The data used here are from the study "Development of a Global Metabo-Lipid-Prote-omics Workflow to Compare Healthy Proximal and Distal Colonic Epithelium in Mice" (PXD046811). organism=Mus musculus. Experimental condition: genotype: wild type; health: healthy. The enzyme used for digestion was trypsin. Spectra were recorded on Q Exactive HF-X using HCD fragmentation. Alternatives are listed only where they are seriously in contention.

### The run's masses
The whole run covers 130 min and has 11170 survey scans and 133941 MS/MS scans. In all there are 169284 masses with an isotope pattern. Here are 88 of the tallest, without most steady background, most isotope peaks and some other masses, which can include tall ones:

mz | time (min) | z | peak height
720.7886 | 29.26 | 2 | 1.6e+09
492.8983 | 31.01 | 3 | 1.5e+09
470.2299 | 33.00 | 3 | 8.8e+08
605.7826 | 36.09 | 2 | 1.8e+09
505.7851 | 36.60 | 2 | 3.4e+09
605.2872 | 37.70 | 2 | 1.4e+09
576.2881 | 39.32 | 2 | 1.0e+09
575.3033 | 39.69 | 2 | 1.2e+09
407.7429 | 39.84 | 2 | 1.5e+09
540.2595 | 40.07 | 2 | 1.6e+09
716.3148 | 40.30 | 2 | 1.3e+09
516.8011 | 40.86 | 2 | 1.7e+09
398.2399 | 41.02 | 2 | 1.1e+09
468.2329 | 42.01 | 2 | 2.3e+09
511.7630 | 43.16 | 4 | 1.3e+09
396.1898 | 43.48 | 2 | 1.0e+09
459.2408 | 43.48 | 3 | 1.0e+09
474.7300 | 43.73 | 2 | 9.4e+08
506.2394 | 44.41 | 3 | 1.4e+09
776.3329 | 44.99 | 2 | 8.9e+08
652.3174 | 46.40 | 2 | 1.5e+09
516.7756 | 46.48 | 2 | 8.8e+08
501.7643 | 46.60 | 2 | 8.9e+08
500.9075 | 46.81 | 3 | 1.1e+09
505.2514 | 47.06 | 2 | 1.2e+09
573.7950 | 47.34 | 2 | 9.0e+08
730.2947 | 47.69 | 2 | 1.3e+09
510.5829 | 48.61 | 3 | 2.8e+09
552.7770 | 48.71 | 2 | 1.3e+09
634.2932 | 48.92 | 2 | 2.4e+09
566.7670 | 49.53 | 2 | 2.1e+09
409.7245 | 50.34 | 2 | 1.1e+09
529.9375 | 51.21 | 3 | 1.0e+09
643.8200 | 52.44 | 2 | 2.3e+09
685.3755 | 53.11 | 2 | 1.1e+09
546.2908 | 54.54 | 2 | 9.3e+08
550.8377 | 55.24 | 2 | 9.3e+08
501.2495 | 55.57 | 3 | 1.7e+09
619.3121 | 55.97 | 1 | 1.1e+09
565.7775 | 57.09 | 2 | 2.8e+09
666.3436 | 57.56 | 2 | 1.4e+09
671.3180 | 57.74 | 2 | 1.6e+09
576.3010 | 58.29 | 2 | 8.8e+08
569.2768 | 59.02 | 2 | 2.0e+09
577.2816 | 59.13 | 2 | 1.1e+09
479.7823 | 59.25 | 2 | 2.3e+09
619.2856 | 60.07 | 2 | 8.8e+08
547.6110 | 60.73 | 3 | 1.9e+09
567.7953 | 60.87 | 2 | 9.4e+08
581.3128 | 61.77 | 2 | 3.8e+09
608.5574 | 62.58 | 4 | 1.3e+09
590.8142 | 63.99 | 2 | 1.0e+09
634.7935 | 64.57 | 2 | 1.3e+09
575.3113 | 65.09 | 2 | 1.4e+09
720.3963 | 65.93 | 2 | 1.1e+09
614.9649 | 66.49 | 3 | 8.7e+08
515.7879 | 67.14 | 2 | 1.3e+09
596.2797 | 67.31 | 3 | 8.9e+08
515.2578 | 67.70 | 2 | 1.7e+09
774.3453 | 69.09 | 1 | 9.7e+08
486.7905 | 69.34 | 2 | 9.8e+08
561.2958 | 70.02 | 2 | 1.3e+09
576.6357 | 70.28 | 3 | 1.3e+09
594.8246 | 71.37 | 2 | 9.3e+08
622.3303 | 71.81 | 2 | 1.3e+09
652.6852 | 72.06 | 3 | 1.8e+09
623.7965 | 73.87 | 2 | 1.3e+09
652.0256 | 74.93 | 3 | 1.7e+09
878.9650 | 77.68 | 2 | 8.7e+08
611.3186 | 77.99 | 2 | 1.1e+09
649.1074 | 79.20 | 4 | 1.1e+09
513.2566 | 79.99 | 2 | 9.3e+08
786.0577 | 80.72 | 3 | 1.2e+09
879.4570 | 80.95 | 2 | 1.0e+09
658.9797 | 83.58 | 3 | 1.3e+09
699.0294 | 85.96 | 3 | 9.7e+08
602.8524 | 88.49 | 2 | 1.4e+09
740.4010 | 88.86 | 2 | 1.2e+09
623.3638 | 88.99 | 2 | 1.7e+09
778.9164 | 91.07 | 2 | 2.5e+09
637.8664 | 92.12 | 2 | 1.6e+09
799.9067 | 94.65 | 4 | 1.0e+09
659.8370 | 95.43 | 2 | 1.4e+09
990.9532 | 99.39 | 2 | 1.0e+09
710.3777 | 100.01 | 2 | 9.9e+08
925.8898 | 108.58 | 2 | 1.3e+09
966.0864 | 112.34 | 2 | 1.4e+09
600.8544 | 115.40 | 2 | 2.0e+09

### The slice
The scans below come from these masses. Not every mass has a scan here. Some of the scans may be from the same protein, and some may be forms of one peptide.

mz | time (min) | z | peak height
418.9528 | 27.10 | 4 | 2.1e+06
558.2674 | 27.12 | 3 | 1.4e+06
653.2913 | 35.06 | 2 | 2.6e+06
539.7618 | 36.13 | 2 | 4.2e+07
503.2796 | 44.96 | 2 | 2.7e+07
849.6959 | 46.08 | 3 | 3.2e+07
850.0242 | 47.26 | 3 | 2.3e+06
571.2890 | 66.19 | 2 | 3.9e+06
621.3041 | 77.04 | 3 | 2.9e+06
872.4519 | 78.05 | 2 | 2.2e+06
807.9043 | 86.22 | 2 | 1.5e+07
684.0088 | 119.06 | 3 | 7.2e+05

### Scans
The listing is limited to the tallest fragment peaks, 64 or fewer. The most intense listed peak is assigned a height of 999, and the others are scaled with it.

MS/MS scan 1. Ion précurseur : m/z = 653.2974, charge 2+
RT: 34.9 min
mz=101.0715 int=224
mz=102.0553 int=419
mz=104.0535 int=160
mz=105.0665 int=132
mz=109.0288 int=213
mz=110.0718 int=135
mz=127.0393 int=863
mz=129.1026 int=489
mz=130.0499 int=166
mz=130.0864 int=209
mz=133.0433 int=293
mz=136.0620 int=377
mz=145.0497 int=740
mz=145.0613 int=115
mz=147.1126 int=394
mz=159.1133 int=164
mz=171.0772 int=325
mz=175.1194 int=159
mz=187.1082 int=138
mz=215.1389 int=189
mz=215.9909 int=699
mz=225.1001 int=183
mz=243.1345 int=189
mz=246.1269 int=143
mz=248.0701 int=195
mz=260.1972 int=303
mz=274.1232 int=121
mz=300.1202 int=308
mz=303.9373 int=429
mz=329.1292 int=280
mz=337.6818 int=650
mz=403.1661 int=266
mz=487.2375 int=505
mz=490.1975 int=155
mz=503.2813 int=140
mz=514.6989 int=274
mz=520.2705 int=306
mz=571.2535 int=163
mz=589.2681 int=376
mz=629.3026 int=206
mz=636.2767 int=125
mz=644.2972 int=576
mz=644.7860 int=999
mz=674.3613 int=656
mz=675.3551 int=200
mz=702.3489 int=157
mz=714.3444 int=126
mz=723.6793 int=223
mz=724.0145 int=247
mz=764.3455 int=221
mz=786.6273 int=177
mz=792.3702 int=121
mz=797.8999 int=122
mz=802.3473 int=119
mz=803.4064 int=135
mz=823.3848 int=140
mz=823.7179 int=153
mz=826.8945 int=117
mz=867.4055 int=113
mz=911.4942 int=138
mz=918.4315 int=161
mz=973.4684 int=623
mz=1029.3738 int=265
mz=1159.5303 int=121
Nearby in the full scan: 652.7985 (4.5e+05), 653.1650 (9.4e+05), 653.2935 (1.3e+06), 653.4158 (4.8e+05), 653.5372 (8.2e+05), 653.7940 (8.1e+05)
Peptide call: QC[Carbamidomethyl]VDHYNEIK
Posterior probability: 99%
Source protein: NADH dehydrogenase [ubiquinone] 1 alpha subcomplex subunit 10, mitochondrial (Ndufa10, Q99LC3)
What each peak is:
- a1, 101.0715
- imm E, 102.0553
- imm H, 110.0718
- y1-H2O, 129.1026
- y1-NH3, 130.0864
- imm C(cam), 133.0433
- y1, 147.1126
- y2, 260.1972
- y4, 503.2813
- b8-H2O++, 514.6989
- y9++, 589.2681
- precursor-H2O++, 644.2972
- precursor-NH3++, 644.7860
- y6, 803.4064
- y7, 918.4315
- b8-NH3, 1029.3738

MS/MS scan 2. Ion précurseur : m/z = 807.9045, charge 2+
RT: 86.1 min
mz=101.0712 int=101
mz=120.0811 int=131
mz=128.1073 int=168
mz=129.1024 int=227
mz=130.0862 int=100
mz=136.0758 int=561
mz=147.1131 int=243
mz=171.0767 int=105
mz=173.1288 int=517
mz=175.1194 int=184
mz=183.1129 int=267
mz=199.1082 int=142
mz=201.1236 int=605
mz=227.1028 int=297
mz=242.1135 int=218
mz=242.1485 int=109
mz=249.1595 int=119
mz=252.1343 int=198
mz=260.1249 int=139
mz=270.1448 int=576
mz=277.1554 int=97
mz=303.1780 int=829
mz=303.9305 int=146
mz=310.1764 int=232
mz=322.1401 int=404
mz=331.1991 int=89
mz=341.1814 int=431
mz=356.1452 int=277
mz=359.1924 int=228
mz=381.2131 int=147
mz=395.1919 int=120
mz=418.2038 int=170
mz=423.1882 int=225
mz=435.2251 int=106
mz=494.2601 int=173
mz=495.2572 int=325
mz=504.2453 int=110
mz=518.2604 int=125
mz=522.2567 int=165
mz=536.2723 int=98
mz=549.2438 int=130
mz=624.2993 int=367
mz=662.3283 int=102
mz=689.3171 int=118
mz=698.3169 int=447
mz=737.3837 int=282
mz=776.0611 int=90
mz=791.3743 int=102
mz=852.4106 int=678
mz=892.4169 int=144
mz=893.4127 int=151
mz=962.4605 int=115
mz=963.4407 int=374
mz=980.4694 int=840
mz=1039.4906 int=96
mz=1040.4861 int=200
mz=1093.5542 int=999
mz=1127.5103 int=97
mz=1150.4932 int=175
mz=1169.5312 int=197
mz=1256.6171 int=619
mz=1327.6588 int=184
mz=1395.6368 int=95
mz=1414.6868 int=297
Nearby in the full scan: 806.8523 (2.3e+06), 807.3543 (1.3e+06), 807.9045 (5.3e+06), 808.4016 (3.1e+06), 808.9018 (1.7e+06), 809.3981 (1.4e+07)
Peptide call: VTSAYLQDIENAYK
Posterior probability: 99%
Source protein: NADH dehydrogenase [ubiquinone] 1 alpha subcomplex subunit 10, mitochondrial (Ndufa10, Q99LC3)
What each peak is:
- imm Q, 101.0712
- y1-H2O, 129.1024
- y1-NH3, 130.0862
- imm Y, 136.0758
- y1, 147.1131
- a2, 173.1288
- b2-H2O, 183.1129
- b2, 201.1236
- internal TSA-H2O, 242.1135
- internal LQ, 242.1485
- internal YL-CO, 249.1595
- internal TSA, 260.1249
- b3-H2O, 270.1448
- internal YL, 277.1554
- y2, 310.1764
- internal SAY, 322.1401
- a4, 331.1991
- b4-H2O, 341.1814
- b4, 359.1924
- y3, 381.2131
- internal TSAY, 423.1882
- internal SAYL, 435.2251
- a5, 494.2601
- y4, 495.2572
- b5-H2O, 504.2453
- b5, 522.2567
- y5, 624.2993
- y6, 737.3837
- y7, 852.4106
- y8-H2O, 962.4605
- y8-NH3, 963.4407
- y8, 980.4694
- y9, 1093.5542
- y10, 1256.6171
- y11, 1327.6588
- y12, 1414.6868

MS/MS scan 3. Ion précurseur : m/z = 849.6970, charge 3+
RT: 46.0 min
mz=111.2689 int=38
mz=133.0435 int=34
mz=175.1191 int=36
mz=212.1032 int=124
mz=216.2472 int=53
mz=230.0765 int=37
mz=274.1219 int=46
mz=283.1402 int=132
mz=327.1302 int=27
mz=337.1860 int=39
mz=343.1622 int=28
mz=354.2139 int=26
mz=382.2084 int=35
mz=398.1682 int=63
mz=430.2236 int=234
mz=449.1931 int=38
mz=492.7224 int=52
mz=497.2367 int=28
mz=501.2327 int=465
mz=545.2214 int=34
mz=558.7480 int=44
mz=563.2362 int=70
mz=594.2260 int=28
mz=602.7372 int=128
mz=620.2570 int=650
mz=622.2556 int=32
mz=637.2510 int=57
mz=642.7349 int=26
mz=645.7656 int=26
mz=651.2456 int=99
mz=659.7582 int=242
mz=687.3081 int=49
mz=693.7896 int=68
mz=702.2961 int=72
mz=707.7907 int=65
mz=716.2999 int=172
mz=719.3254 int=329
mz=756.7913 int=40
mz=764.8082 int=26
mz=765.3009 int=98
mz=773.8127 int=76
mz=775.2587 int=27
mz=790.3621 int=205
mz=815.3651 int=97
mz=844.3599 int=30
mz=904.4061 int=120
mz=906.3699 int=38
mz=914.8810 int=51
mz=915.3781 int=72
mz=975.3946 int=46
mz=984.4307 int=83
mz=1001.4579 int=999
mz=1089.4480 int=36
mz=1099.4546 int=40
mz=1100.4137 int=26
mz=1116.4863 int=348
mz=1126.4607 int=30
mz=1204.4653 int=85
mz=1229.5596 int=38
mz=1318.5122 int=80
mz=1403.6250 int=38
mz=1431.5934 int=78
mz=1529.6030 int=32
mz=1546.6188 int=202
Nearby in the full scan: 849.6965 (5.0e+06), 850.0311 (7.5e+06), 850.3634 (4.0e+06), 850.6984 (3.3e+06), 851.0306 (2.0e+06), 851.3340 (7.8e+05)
Peptide call: LC[Carbamidomethyl]RPC[Carbamidomethyl]QC[Carbamidomethyl]NDNIDPNAVGNC[Carbamidomethyl]NR
Posterior probability: 99%
Source protein: Laminin subunit gamma-1 (Lamc1, P02468)
What each peak is:
- imm C(cam), 133.0435
- y1, 175.1191
- internal PN, 212.1032
- internal ND, 230.0765
- b2, 274.1219
- internal PNA, 283.1402
- internal DPN, 327.1302
- internal DNI, 343.1622
- internal PNAV, 382.2084
- internal DPNA, 398.1682
- b3, 430.2236
- y3, 449.1931
- y9-NH3++, 492.7224
- y9++, 501.2327
- b8++, 545.2214
- y10++, 558.7480
- y4, 563.2362
- b9-NH3++, 594.2260
- b9++, 602.7372
- y5, 620.2570
- b10-NH3++, 651.2456
- b10++, 659.7582
- b5, 687.3081
- y6-NH3, 702.2961
- b11-NH3++, 707.7907
- b11++, 716.2999
- y6, 719.3254
- b12-H2O++, 764.8082
- b12-NH3++, 765.3009
- b12++, 773.8127
- y7, 790.3621
- b6, 815.3651
- y8, 904.4061
- b15-NH3++, 906.3699
- b15++, 914.8810
- b15++ isotope, 915.3781
- b7, 975.3946
- y9-NH3, 984.4307
- y9, 1001.4579
- b8, 1089.4480
- y10-NH3, 1099.4546
- y10, 1116.4863
- b9, 1204.4653
- y11, 1229.5596
- b10, 1318.5122
- b11, 1431.5934
- b12-NH3, 1529.6030
- b12, 1546.6188

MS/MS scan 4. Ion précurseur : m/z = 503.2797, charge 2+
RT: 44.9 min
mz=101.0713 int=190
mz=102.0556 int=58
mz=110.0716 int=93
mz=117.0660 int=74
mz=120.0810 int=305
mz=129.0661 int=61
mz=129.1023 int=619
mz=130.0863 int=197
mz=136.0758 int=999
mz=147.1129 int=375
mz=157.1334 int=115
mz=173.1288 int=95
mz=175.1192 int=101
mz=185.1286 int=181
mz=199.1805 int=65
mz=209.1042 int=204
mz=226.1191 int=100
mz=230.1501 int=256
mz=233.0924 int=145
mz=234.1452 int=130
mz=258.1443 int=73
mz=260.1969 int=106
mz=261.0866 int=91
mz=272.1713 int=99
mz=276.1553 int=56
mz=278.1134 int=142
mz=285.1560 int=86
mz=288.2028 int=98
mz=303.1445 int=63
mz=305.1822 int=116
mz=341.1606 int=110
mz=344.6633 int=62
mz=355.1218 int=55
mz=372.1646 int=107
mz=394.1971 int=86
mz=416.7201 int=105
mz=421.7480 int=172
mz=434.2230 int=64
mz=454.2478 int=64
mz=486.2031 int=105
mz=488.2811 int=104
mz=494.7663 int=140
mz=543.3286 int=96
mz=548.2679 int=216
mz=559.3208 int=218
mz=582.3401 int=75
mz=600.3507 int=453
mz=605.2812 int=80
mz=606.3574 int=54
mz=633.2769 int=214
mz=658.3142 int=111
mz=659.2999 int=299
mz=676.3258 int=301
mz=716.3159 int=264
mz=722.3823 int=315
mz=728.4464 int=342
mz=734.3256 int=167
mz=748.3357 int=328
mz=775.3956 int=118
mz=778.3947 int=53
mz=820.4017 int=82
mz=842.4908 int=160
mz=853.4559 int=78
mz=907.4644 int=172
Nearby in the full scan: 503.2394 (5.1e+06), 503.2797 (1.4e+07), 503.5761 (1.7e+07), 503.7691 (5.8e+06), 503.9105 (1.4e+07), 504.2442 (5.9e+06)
Peptide call: YNKGPWLK
Posterior probability: 99%
Source protein: NADH dehydrogenase [ubiquinone] 1 alpha subcomplex subunit 10, mitochondrial (Ndufa10, Q99LC3)
What each peak is:
- y1-H2O, 129.1023
- y1-NH3, 130.0863
- imm Y, 136.0758
- y1, 147.1129
- y2, 260.1969
- b2-NH3, 261.0866
- y4++, 272.1713
- b2, 278.1134
- internal GPW, 341.1606
- y7++, 421.7480
- internal GPWL, 454.2478
- precursor-NH3++, 494.7663
- y4, 543.3286
- y5, 600.3507
- y6, 728.4464
- y7, 842.4908
Likely also present: AHYGGFTVQNEASK (3+, m/z 503.58): b2 209.1042, y2 234.1452, y3 305.1822, b3 372.1646, y4 434.2230, y5 548.2679, b6 633.2769, y6 676.3258, b7 734.3256, y7 775.3956

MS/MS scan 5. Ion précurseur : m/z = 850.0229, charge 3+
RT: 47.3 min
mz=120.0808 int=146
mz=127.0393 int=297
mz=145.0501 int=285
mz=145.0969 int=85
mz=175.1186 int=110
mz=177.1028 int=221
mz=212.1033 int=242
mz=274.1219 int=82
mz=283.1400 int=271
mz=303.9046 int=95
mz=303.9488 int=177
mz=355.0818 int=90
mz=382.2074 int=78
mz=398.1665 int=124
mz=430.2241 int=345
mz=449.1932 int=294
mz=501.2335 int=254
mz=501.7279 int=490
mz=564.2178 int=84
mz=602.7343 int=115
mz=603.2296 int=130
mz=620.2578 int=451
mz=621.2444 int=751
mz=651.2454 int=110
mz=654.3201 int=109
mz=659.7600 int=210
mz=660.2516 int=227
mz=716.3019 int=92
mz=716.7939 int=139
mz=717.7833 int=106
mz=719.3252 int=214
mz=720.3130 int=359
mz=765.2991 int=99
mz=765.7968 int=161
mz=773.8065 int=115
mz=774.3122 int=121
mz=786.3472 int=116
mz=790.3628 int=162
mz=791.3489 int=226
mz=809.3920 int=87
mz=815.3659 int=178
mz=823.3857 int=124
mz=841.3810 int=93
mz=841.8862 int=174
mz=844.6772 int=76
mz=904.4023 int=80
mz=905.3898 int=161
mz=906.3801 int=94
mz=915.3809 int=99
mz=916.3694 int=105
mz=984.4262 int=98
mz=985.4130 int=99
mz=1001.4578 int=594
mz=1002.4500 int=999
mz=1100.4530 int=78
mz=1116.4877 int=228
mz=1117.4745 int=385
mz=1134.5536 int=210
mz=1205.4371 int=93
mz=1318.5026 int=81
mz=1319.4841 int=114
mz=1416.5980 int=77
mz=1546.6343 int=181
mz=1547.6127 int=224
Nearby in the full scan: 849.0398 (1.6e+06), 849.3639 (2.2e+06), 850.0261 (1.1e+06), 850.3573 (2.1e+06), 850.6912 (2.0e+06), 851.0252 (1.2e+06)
Relative to scan 3, this peptide measures about 0.98 Da heavier. Recurring here: scan 3's b9++, b10, b10++, b11++, b12, b12++, y1 and y3. Shifted by that mass: scan 3's y4 to 564.2178, y5 to 621.2444, y6 to 720.3130, y7 to 791.3489, y8 to 905.3898.
Peptide call: LC[Carbamidomethyl]RPC[Carbamidomethyl]QC[Carbamidomethyl]NDNIDPNAVGN[Deamidated]C[Carbamidomethyl]NR
Posterior probability: 55%
Other contenders: LC[Carbamidomethyl]RPC[Carbamidomethyl]QC[Carbamidomethyl]NDNIDPN[Deamidated]AVGNC[Carbamidomethyl]NR [20%]; LC[Carbamidomethyl]RPC[Carbamidomethyl]QC[Carbamidomethyl]N[Deamidated]DNIDPNAVGNC[Carbamidomethyl]NR [10%]; LC[Carbamidomethyl]RPC[Carbamidomethyl]QC[Carbamidomethyl]NDN[Deamidated]IDPNAVGNC[Carbamidomethyl]NR [5%]
Positional isomers that this scan does not fully resolve.
Source protein: Laminin subunit gamma-1 (Lamc1, P02468)
What each peak is (top candidate):
- y1, 175.1186
- internal PN, 212.1033
- b2, 274.1219
- internal PNA, 283.1400
- internal PNAV, 382.2074
- internal DPNA, 398.1665
- b3, 430.2241
- y3, 449.1932
- y9++, 501.7279
- y4, 564.2178
- b9++, 602.7343
- y5, 621.2444
- b10-NH3++, 651.2454
- b10++, 659.7600
- b11++, 716.3019
- y6, 720.3130
- b12-NH3++, 765.2991
- b12-NH3++ isotope, 765.7968
- b12++, 773.8065
- y7-NH3, 774.3122
- y7, 791.3489
- b6, 815.3659
- y8, 905.3898
- b15-NH3++, 906.3801
- b17-NH3++, 984.4262
- y9-NH3, 985.4130
- y9, 1002.4500
- y10-NH3, 1100.4530
- y10, 1117.4745
- b10, 1318.5026
- b12, 1546.6343

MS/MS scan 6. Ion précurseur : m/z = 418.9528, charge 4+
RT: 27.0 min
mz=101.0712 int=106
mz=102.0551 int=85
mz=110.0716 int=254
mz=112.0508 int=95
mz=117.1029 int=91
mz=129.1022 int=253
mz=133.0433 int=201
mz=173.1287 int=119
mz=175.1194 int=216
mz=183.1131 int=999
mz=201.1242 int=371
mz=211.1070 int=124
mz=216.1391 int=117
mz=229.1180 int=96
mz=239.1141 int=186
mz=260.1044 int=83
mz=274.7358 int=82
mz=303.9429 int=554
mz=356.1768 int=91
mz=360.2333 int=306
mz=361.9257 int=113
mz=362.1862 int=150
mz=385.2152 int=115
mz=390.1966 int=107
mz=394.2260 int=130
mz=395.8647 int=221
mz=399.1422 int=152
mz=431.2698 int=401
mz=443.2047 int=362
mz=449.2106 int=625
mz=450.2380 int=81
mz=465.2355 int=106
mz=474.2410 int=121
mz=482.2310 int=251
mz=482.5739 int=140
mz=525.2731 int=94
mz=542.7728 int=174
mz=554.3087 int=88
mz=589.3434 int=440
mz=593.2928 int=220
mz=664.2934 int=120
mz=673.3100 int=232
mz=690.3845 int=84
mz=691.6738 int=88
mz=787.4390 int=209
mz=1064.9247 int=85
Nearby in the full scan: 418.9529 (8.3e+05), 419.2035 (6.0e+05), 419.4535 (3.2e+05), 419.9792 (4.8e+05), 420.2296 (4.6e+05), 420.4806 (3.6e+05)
Peptide call: EVVC[Carbamidomethyl]THC[Carbamidomethyl]PTGTAGKR
Posterior probability: 99%
Source protein: Laminin subunit gamma-1 (Lamc1, P02468)
What each peak is:
- a1, 102.0551
- imm H, 110.0716
- imm C(cam), 133.0433
- y1, 175.1194
- a2, 201.1242
- b2-H2O, 211.1070
- y4++, 216.1391
- b2, 229.1180
- internal TH, 239.1141
- internal VC[Carbamidomethyl], 260.1044
- y3, 360.2333
- y13++++, 361.9257
- y10+++, 362.1862
- y8-H2O++, 385.2152
- y8++, 394.2260
- y11+++, 395.8647
- internal C[Carbamidomethyl]TH, 399.1422
- y4, 431.2698
- y12+++, 449.2106
- y9-H2O++, 465.2355
- y9++, 474.2410
- y13+++, 482.2310
- y10++, 542.7728
- y6, 589.3434
- y11++, 593.2928
- y12-H2O++, 664.2934
- y12++, 673.3100
- y7, 690.3845
- y8, 787.4390

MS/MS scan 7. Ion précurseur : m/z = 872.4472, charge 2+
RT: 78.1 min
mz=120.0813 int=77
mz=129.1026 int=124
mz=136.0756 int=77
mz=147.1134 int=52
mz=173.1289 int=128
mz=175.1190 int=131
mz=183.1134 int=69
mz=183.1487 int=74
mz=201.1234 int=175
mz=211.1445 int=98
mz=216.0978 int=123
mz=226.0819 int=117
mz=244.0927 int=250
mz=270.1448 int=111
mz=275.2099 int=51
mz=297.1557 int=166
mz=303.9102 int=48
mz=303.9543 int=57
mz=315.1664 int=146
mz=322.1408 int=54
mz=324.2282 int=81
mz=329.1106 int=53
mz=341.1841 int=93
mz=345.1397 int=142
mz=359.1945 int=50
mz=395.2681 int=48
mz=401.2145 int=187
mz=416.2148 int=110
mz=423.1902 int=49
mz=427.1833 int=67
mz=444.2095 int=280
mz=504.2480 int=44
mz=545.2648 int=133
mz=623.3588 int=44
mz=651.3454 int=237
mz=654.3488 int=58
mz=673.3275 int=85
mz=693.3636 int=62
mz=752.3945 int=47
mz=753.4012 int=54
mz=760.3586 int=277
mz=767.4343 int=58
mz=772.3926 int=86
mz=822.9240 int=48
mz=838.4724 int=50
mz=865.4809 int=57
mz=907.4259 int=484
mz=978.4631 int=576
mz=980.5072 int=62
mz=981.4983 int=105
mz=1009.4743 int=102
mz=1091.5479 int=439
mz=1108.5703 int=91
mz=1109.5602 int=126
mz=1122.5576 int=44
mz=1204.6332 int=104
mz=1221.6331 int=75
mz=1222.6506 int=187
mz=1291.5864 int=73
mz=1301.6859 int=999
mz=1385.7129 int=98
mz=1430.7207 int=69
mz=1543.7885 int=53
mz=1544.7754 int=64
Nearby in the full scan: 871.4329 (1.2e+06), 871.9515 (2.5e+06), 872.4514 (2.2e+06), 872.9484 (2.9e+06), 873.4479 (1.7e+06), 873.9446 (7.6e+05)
Compared with scan 2, this peptide measures about 129.09 Da heavier. The peaks in common include that scan's b2, b4 and y1. Shifted by that mass: scan 2's y8 to 1109.5602 (y9 here), y9 to 1222.6506 (y10 here), y10 to 1385.7129 (y11 here), y12 to 1543.7885 (y13 here).
Peptide call: VTSAYLQ[Deamidated]DIENAYKK
Posterior probability: 95%
Source protein: NADH dehydrogenase [ubiquinone] 1 alpha subcomplex subunit 10, mitochondrial (Ndufa10, Q99LC3)
What each peak is:
- y1-H2O, 129.1026
- imm Y, 136.0756
- y1, 147.1134
- a2, 173.1289
- b2-H2O, 183.1134
- b2, 201.1234
- b3-H2O, 270.1448
- y2, 275.2099
- internal SAY, 322.1408
- b4-H2O, 341.1841
- b4, 359.1945
- internal TSAY, 423.1902
- b5-H2O, 504.2480
- y5, 623.3588
- y11++, 693.3636
- y6, 752.3945
- y13++, 772.3926
- y14++, 822.9240
- y7, 865.4809
- y8, 980.5072
- y9-H2O, 1091.5479
- y9, 1109.5602
- y10-H2O, 1204.6332
- y10, 1222.6506
- y11, 1385.7129
- y13, 1543.7885

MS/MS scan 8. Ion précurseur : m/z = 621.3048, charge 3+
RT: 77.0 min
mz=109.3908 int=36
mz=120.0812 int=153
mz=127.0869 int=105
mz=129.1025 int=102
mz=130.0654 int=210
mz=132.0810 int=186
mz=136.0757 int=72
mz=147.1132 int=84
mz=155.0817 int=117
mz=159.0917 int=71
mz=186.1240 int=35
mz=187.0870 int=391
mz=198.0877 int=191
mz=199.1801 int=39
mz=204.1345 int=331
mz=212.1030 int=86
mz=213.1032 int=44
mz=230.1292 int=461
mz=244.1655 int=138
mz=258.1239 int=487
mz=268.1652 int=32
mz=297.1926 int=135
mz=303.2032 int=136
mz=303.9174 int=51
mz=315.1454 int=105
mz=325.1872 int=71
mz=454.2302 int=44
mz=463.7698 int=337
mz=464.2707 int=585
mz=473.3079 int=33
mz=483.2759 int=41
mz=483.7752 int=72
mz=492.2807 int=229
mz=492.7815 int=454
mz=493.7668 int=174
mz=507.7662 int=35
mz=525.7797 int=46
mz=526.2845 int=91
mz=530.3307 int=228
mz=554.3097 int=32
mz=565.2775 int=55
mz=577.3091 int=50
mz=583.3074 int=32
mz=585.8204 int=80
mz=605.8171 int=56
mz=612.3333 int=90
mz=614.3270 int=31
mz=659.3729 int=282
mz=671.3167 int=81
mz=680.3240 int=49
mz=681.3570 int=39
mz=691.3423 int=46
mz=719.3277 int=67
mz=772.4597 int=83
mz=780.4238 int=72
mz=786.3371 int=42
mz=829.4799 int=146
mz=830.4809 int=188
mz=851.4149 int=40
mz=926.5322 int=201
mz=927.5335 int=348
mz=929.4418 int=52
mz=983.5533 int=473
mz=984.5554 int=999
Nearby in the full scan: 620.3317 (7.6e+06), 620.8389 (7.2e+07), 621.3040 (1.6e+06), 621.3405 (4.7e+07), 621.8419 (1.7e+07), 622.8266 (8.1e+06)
Peptide call: EGFFGNPLAPNPADKC[Carbamidomethyl]K
Posterior probability: 90%
Source protein: Laminin subunit gamma-1 (Lamc1, P02468)
What each peak is:
- imm F, 120.0812
- y1-H2O, 129.1025
- y1, 147.1132
- y11++, 605.8171
- y13++, 691.3423
- y8, 929.4418
Likely also present: AWGPGLEGGIVGK (2+, m/z 620.84): y2 204.1345, b2 258.1239, y3 303.2032, b3 315.1454, y5 473.3079, y6 530.3307, y7 659.3729, y8 772.4597, y9 829.4799, y10 926.5322, y11 983.5533

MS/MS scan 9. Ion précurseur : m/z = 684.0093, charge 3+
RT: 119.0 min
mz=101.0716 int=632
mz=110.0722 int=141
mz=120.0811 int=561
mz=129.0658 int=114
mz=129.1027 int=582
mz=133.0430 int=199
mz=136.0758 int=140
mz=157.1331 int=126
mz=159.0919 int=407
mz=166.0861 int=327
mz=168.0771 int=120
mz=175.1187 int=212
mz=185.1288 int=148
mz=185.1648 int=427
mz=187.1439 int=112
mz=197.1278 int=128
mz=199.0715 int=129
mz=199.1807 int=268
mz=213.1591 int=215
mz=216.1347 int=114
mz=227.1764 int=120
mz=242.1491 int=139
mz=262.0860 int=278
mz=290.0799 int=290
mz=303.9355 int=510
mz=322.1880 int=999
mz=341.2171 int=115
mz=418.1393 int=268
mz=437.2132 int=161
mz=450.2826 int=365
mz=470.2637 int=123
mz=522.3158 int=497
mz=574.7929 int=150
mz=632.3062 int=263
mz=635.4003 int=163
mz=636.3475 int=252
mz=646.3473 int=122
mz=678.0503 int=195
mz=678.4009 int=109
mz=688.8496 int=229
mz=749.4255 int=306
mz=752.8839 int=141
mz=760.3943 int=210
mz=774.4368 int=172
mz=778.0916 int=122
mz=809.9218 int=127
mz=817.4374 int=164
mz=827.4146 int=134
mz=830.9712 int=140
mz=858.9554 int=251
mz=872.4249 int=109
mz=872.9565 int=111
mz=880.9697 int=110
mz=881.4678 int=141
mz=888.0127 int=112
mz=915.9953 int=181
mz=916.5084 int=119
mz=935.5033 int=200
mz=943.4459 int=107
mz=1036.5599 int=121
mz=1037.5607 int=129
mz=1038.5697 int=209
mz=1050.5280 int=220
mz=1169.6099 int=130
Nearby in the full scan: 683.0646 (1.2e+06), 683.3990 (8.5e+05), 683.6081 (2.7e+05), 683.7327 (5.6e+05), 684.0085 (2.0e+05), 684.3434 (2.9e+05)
Peptide call: C[Carbamidomethyl]EQLDLLQDWLADFRK
Posterior probability: 99%
Source protein: Sphingomyelin phosphodiesterase 3 (Smpd3, Q9JJY3)
What each peak is:
- imm Q, 101.0716
- imm F, 120.0811
- y1-H2O, 129.1027
- a1, 133.0430
- imm W, 159.0919
- a2, 262.0860
- b2, 290.0799
- b3, 418.1393
- y3, 450.2826
- internal QLDL, 470.2637
- y5, 636.3475
- y10++, 646.3473
- y6, 749.4255
- y12++, 760.3943
- b7, 872.4249
- y14++, 880.9697
- y14++ isotope, 881.4678
- y7, 935.5033
- b15-H2O++, 943.4459
- y8, 1050.5280

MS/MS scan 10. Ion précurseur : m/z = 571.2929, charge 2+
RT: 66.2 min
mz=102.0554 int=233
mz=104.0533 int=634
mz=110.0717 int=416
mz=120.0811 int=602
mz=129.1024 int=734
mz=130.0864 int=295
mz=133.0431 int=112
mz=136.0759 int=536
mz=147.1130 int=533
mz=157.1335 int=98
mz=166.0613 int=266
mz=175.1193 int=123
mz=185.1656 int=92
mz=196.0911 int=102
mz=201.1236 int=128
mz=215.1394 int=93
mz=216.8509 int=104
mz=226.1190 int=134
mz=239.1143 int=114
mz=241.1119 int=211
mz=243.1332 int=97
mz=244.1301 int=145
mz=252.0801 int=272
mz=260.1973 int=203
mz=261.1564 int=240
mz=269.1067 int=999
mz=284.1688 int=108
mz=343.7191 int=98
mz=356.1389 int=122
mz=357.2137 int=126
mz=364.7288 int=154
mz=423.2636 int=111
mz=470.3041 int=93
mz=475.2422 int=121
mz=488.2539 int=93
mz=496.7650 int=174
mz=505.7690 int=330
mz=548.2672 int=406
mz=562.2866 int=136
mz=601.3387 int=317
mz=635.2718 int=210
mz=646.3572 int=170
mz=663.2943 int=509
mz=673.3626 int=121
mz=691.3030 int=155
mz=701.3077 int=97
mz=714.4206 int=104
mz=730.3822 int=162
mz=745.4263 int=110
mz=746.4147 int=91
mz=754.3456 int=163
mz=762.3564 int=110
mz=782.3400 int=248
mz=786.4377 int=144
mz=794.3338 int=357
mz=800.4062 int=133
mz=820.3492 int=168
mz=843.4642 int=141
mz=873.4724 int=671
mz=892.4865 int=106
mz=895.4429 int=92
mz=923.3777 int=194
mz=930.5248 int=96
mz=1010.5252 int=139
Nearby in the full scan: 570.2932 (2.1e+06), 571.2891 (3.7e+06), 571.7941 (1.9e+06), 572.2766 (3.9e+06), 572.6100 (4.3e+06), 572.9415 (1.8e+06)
Peptide call: MHSLSYYLK
Posterior probability: 90%
Source protein: SPARC-like protein 1 (Sparcl1, P70663)
What each peak is:
- imm M, 104.0533
- imm H, 110.0717
- y1-H2O, 129.1024
- y1-NH3, 130.0864
- imm Y, 136.0759
- y1, 147.1130
- internal SL, 201.1236
- a2, 241.1119
- y2, 260.1973
- b2, 269.1067
- b3, 356.1389
- y3, 423.2636
- y8-H2O++, 496.7650
- y8++, 505.7690
- precursor-H2O++, 562.2866
- y5, 673.3626
- b6-H2O, 701.3077
- y6, 786.4377
- y7, 873.4724
- y8, 1010.5252
Likely also present: NRGFC[Carbamidomethyl]FLEYEDHK (3+, m/z 572.26): b4 475.2422, b5 635.2718, y5 691.3030, b6 782.3400, y6 820.3492

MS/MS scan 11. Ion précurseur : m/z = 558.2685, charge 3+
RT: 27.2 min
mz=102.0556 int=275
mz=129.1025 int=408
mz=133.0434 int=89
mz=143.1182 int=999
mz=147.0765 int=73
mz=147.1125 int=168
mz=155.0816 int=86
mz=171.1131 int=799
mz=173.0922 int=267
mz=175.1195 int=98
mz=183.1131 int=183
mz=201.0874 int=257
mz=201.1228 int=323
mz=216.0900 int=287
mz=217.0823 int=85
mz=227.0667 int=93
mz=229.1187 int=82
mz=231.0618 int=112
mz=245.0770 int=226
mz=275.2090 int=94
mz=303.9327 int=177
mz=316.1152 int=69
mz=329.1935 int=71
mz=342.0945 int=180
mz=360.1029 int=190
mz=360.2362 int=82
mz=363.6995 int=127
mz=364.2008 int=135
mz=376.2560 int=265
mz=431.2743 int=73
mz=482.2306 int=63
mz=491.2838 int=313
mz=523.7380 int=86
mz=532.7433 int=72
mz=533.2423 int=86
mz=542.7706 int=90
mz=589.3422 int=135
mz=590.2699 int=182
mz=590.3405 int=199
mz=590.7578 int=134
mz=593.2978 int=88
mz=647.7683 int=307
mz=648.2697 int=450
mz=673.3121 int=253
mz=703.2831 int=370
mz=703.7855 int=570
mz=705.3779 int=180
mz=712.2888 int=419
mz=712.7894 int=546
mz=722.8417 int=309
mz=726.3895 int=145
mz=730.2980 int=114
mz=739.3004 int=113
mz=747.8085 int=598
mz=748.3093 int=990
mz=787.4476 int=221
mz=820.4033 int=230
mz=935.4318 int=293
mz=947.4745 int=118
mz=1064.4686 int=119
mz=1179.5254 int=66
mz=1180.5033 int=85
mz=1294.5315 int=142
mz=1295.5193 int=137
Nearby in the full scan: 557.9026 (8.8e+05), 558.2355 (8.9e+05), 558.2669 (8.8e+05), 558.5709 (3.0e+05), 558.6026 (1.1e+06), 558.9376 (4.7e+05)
The same neutral mass as scan 6, in a different charge state and at about the same time. The peaks in common include that scan's y3, y4, y6, y8, y10++, y11++, y12++ and y13+++.
Peptide call: EVVC[Carbamidomethyl]THC[Carbamidomethyl]PTGTAGKR
Posterior probability: 99%
Source protein: Laminin subunit gamma-1 (Lamc1, P02468)
What each peak is:
- a1, 102.0556
- imm C(cam), 133.0434
- y1, 175.1195
- a2, 201.1228
- b2, 229.1187
- y3, 360.2362
- y4, 431.2743
- y13+++, 482.2306
- y10++, 542.7706
- y6, 589.3422
- y11++, 593.2978
- y12++, 673.3121
- y13++, 722.8417
- y8, 787.4476
- y9, 947.4745

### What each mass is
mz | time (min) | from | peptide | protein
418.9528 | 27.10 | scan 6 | EVVC[Carbamidomethyl]THC[Carbamidomethyl]PTGTAGKR | Lamc1
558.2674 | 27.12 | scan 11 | EVVC[Carbamidomethyl]THC[Carbamidomethyl]PTGTAGKR | Lamc1
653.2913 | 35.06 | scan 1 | QC[Carbamidomethyl]VDHYNEIK | Ndufa10
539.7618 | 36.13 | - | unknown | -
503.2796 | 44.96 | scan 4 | YNKGPWLK | Ndufa10
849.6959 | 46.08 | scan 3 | LC[Carbamidomethyl]RPC[Carbamidomethyl]QC[Carbamidomethyl]NDNIDPNAVGNC[Carbamidomethyl]NR | Lamc1
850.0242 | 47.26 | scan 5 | LC[Carbamidomethyl]RPC[Carbamidomethyl]QC[Carbamidomethyl]NDNIDPNAVGN[Deamidated]C[Carbamidomethyl]NR (site uncertain) | Lamc1
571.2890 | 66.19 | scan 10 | MHSLSYYLK | Sparcl1
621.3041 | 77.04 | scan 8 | EGFFGNPLAPNPADKC[Carbamidomethyl]K | Lamc1
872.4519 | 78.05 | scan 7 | VTSAYLQ[Deamidated]DIENAYKK | Ndufa10
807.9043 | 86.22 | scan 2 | VTSAYLQDIENAYK | Ndufa10
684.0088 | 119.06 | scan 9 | C[Carbamidomethyl]EQLDLLQDWLADFRK | Smpd3

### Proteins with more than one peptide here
- Scans 1, 2, 4 and 7: 4 peptides of NADH dehydrogenase [ubiquinone] 1 alpha subcomplex subunit 10, mitochondrial (Ndufa10, Q99LC3). These scans cover residues 182-191, 229-243 and 278-285 of its 355 residues.
- Scans 3, 5, 6, 8 and 11: 3 peptides of Laminin subunit gamma-1 (Lamc1, P02468). These scans cover residues 787-801, 822-842 and 864-880 of its 1607 residues.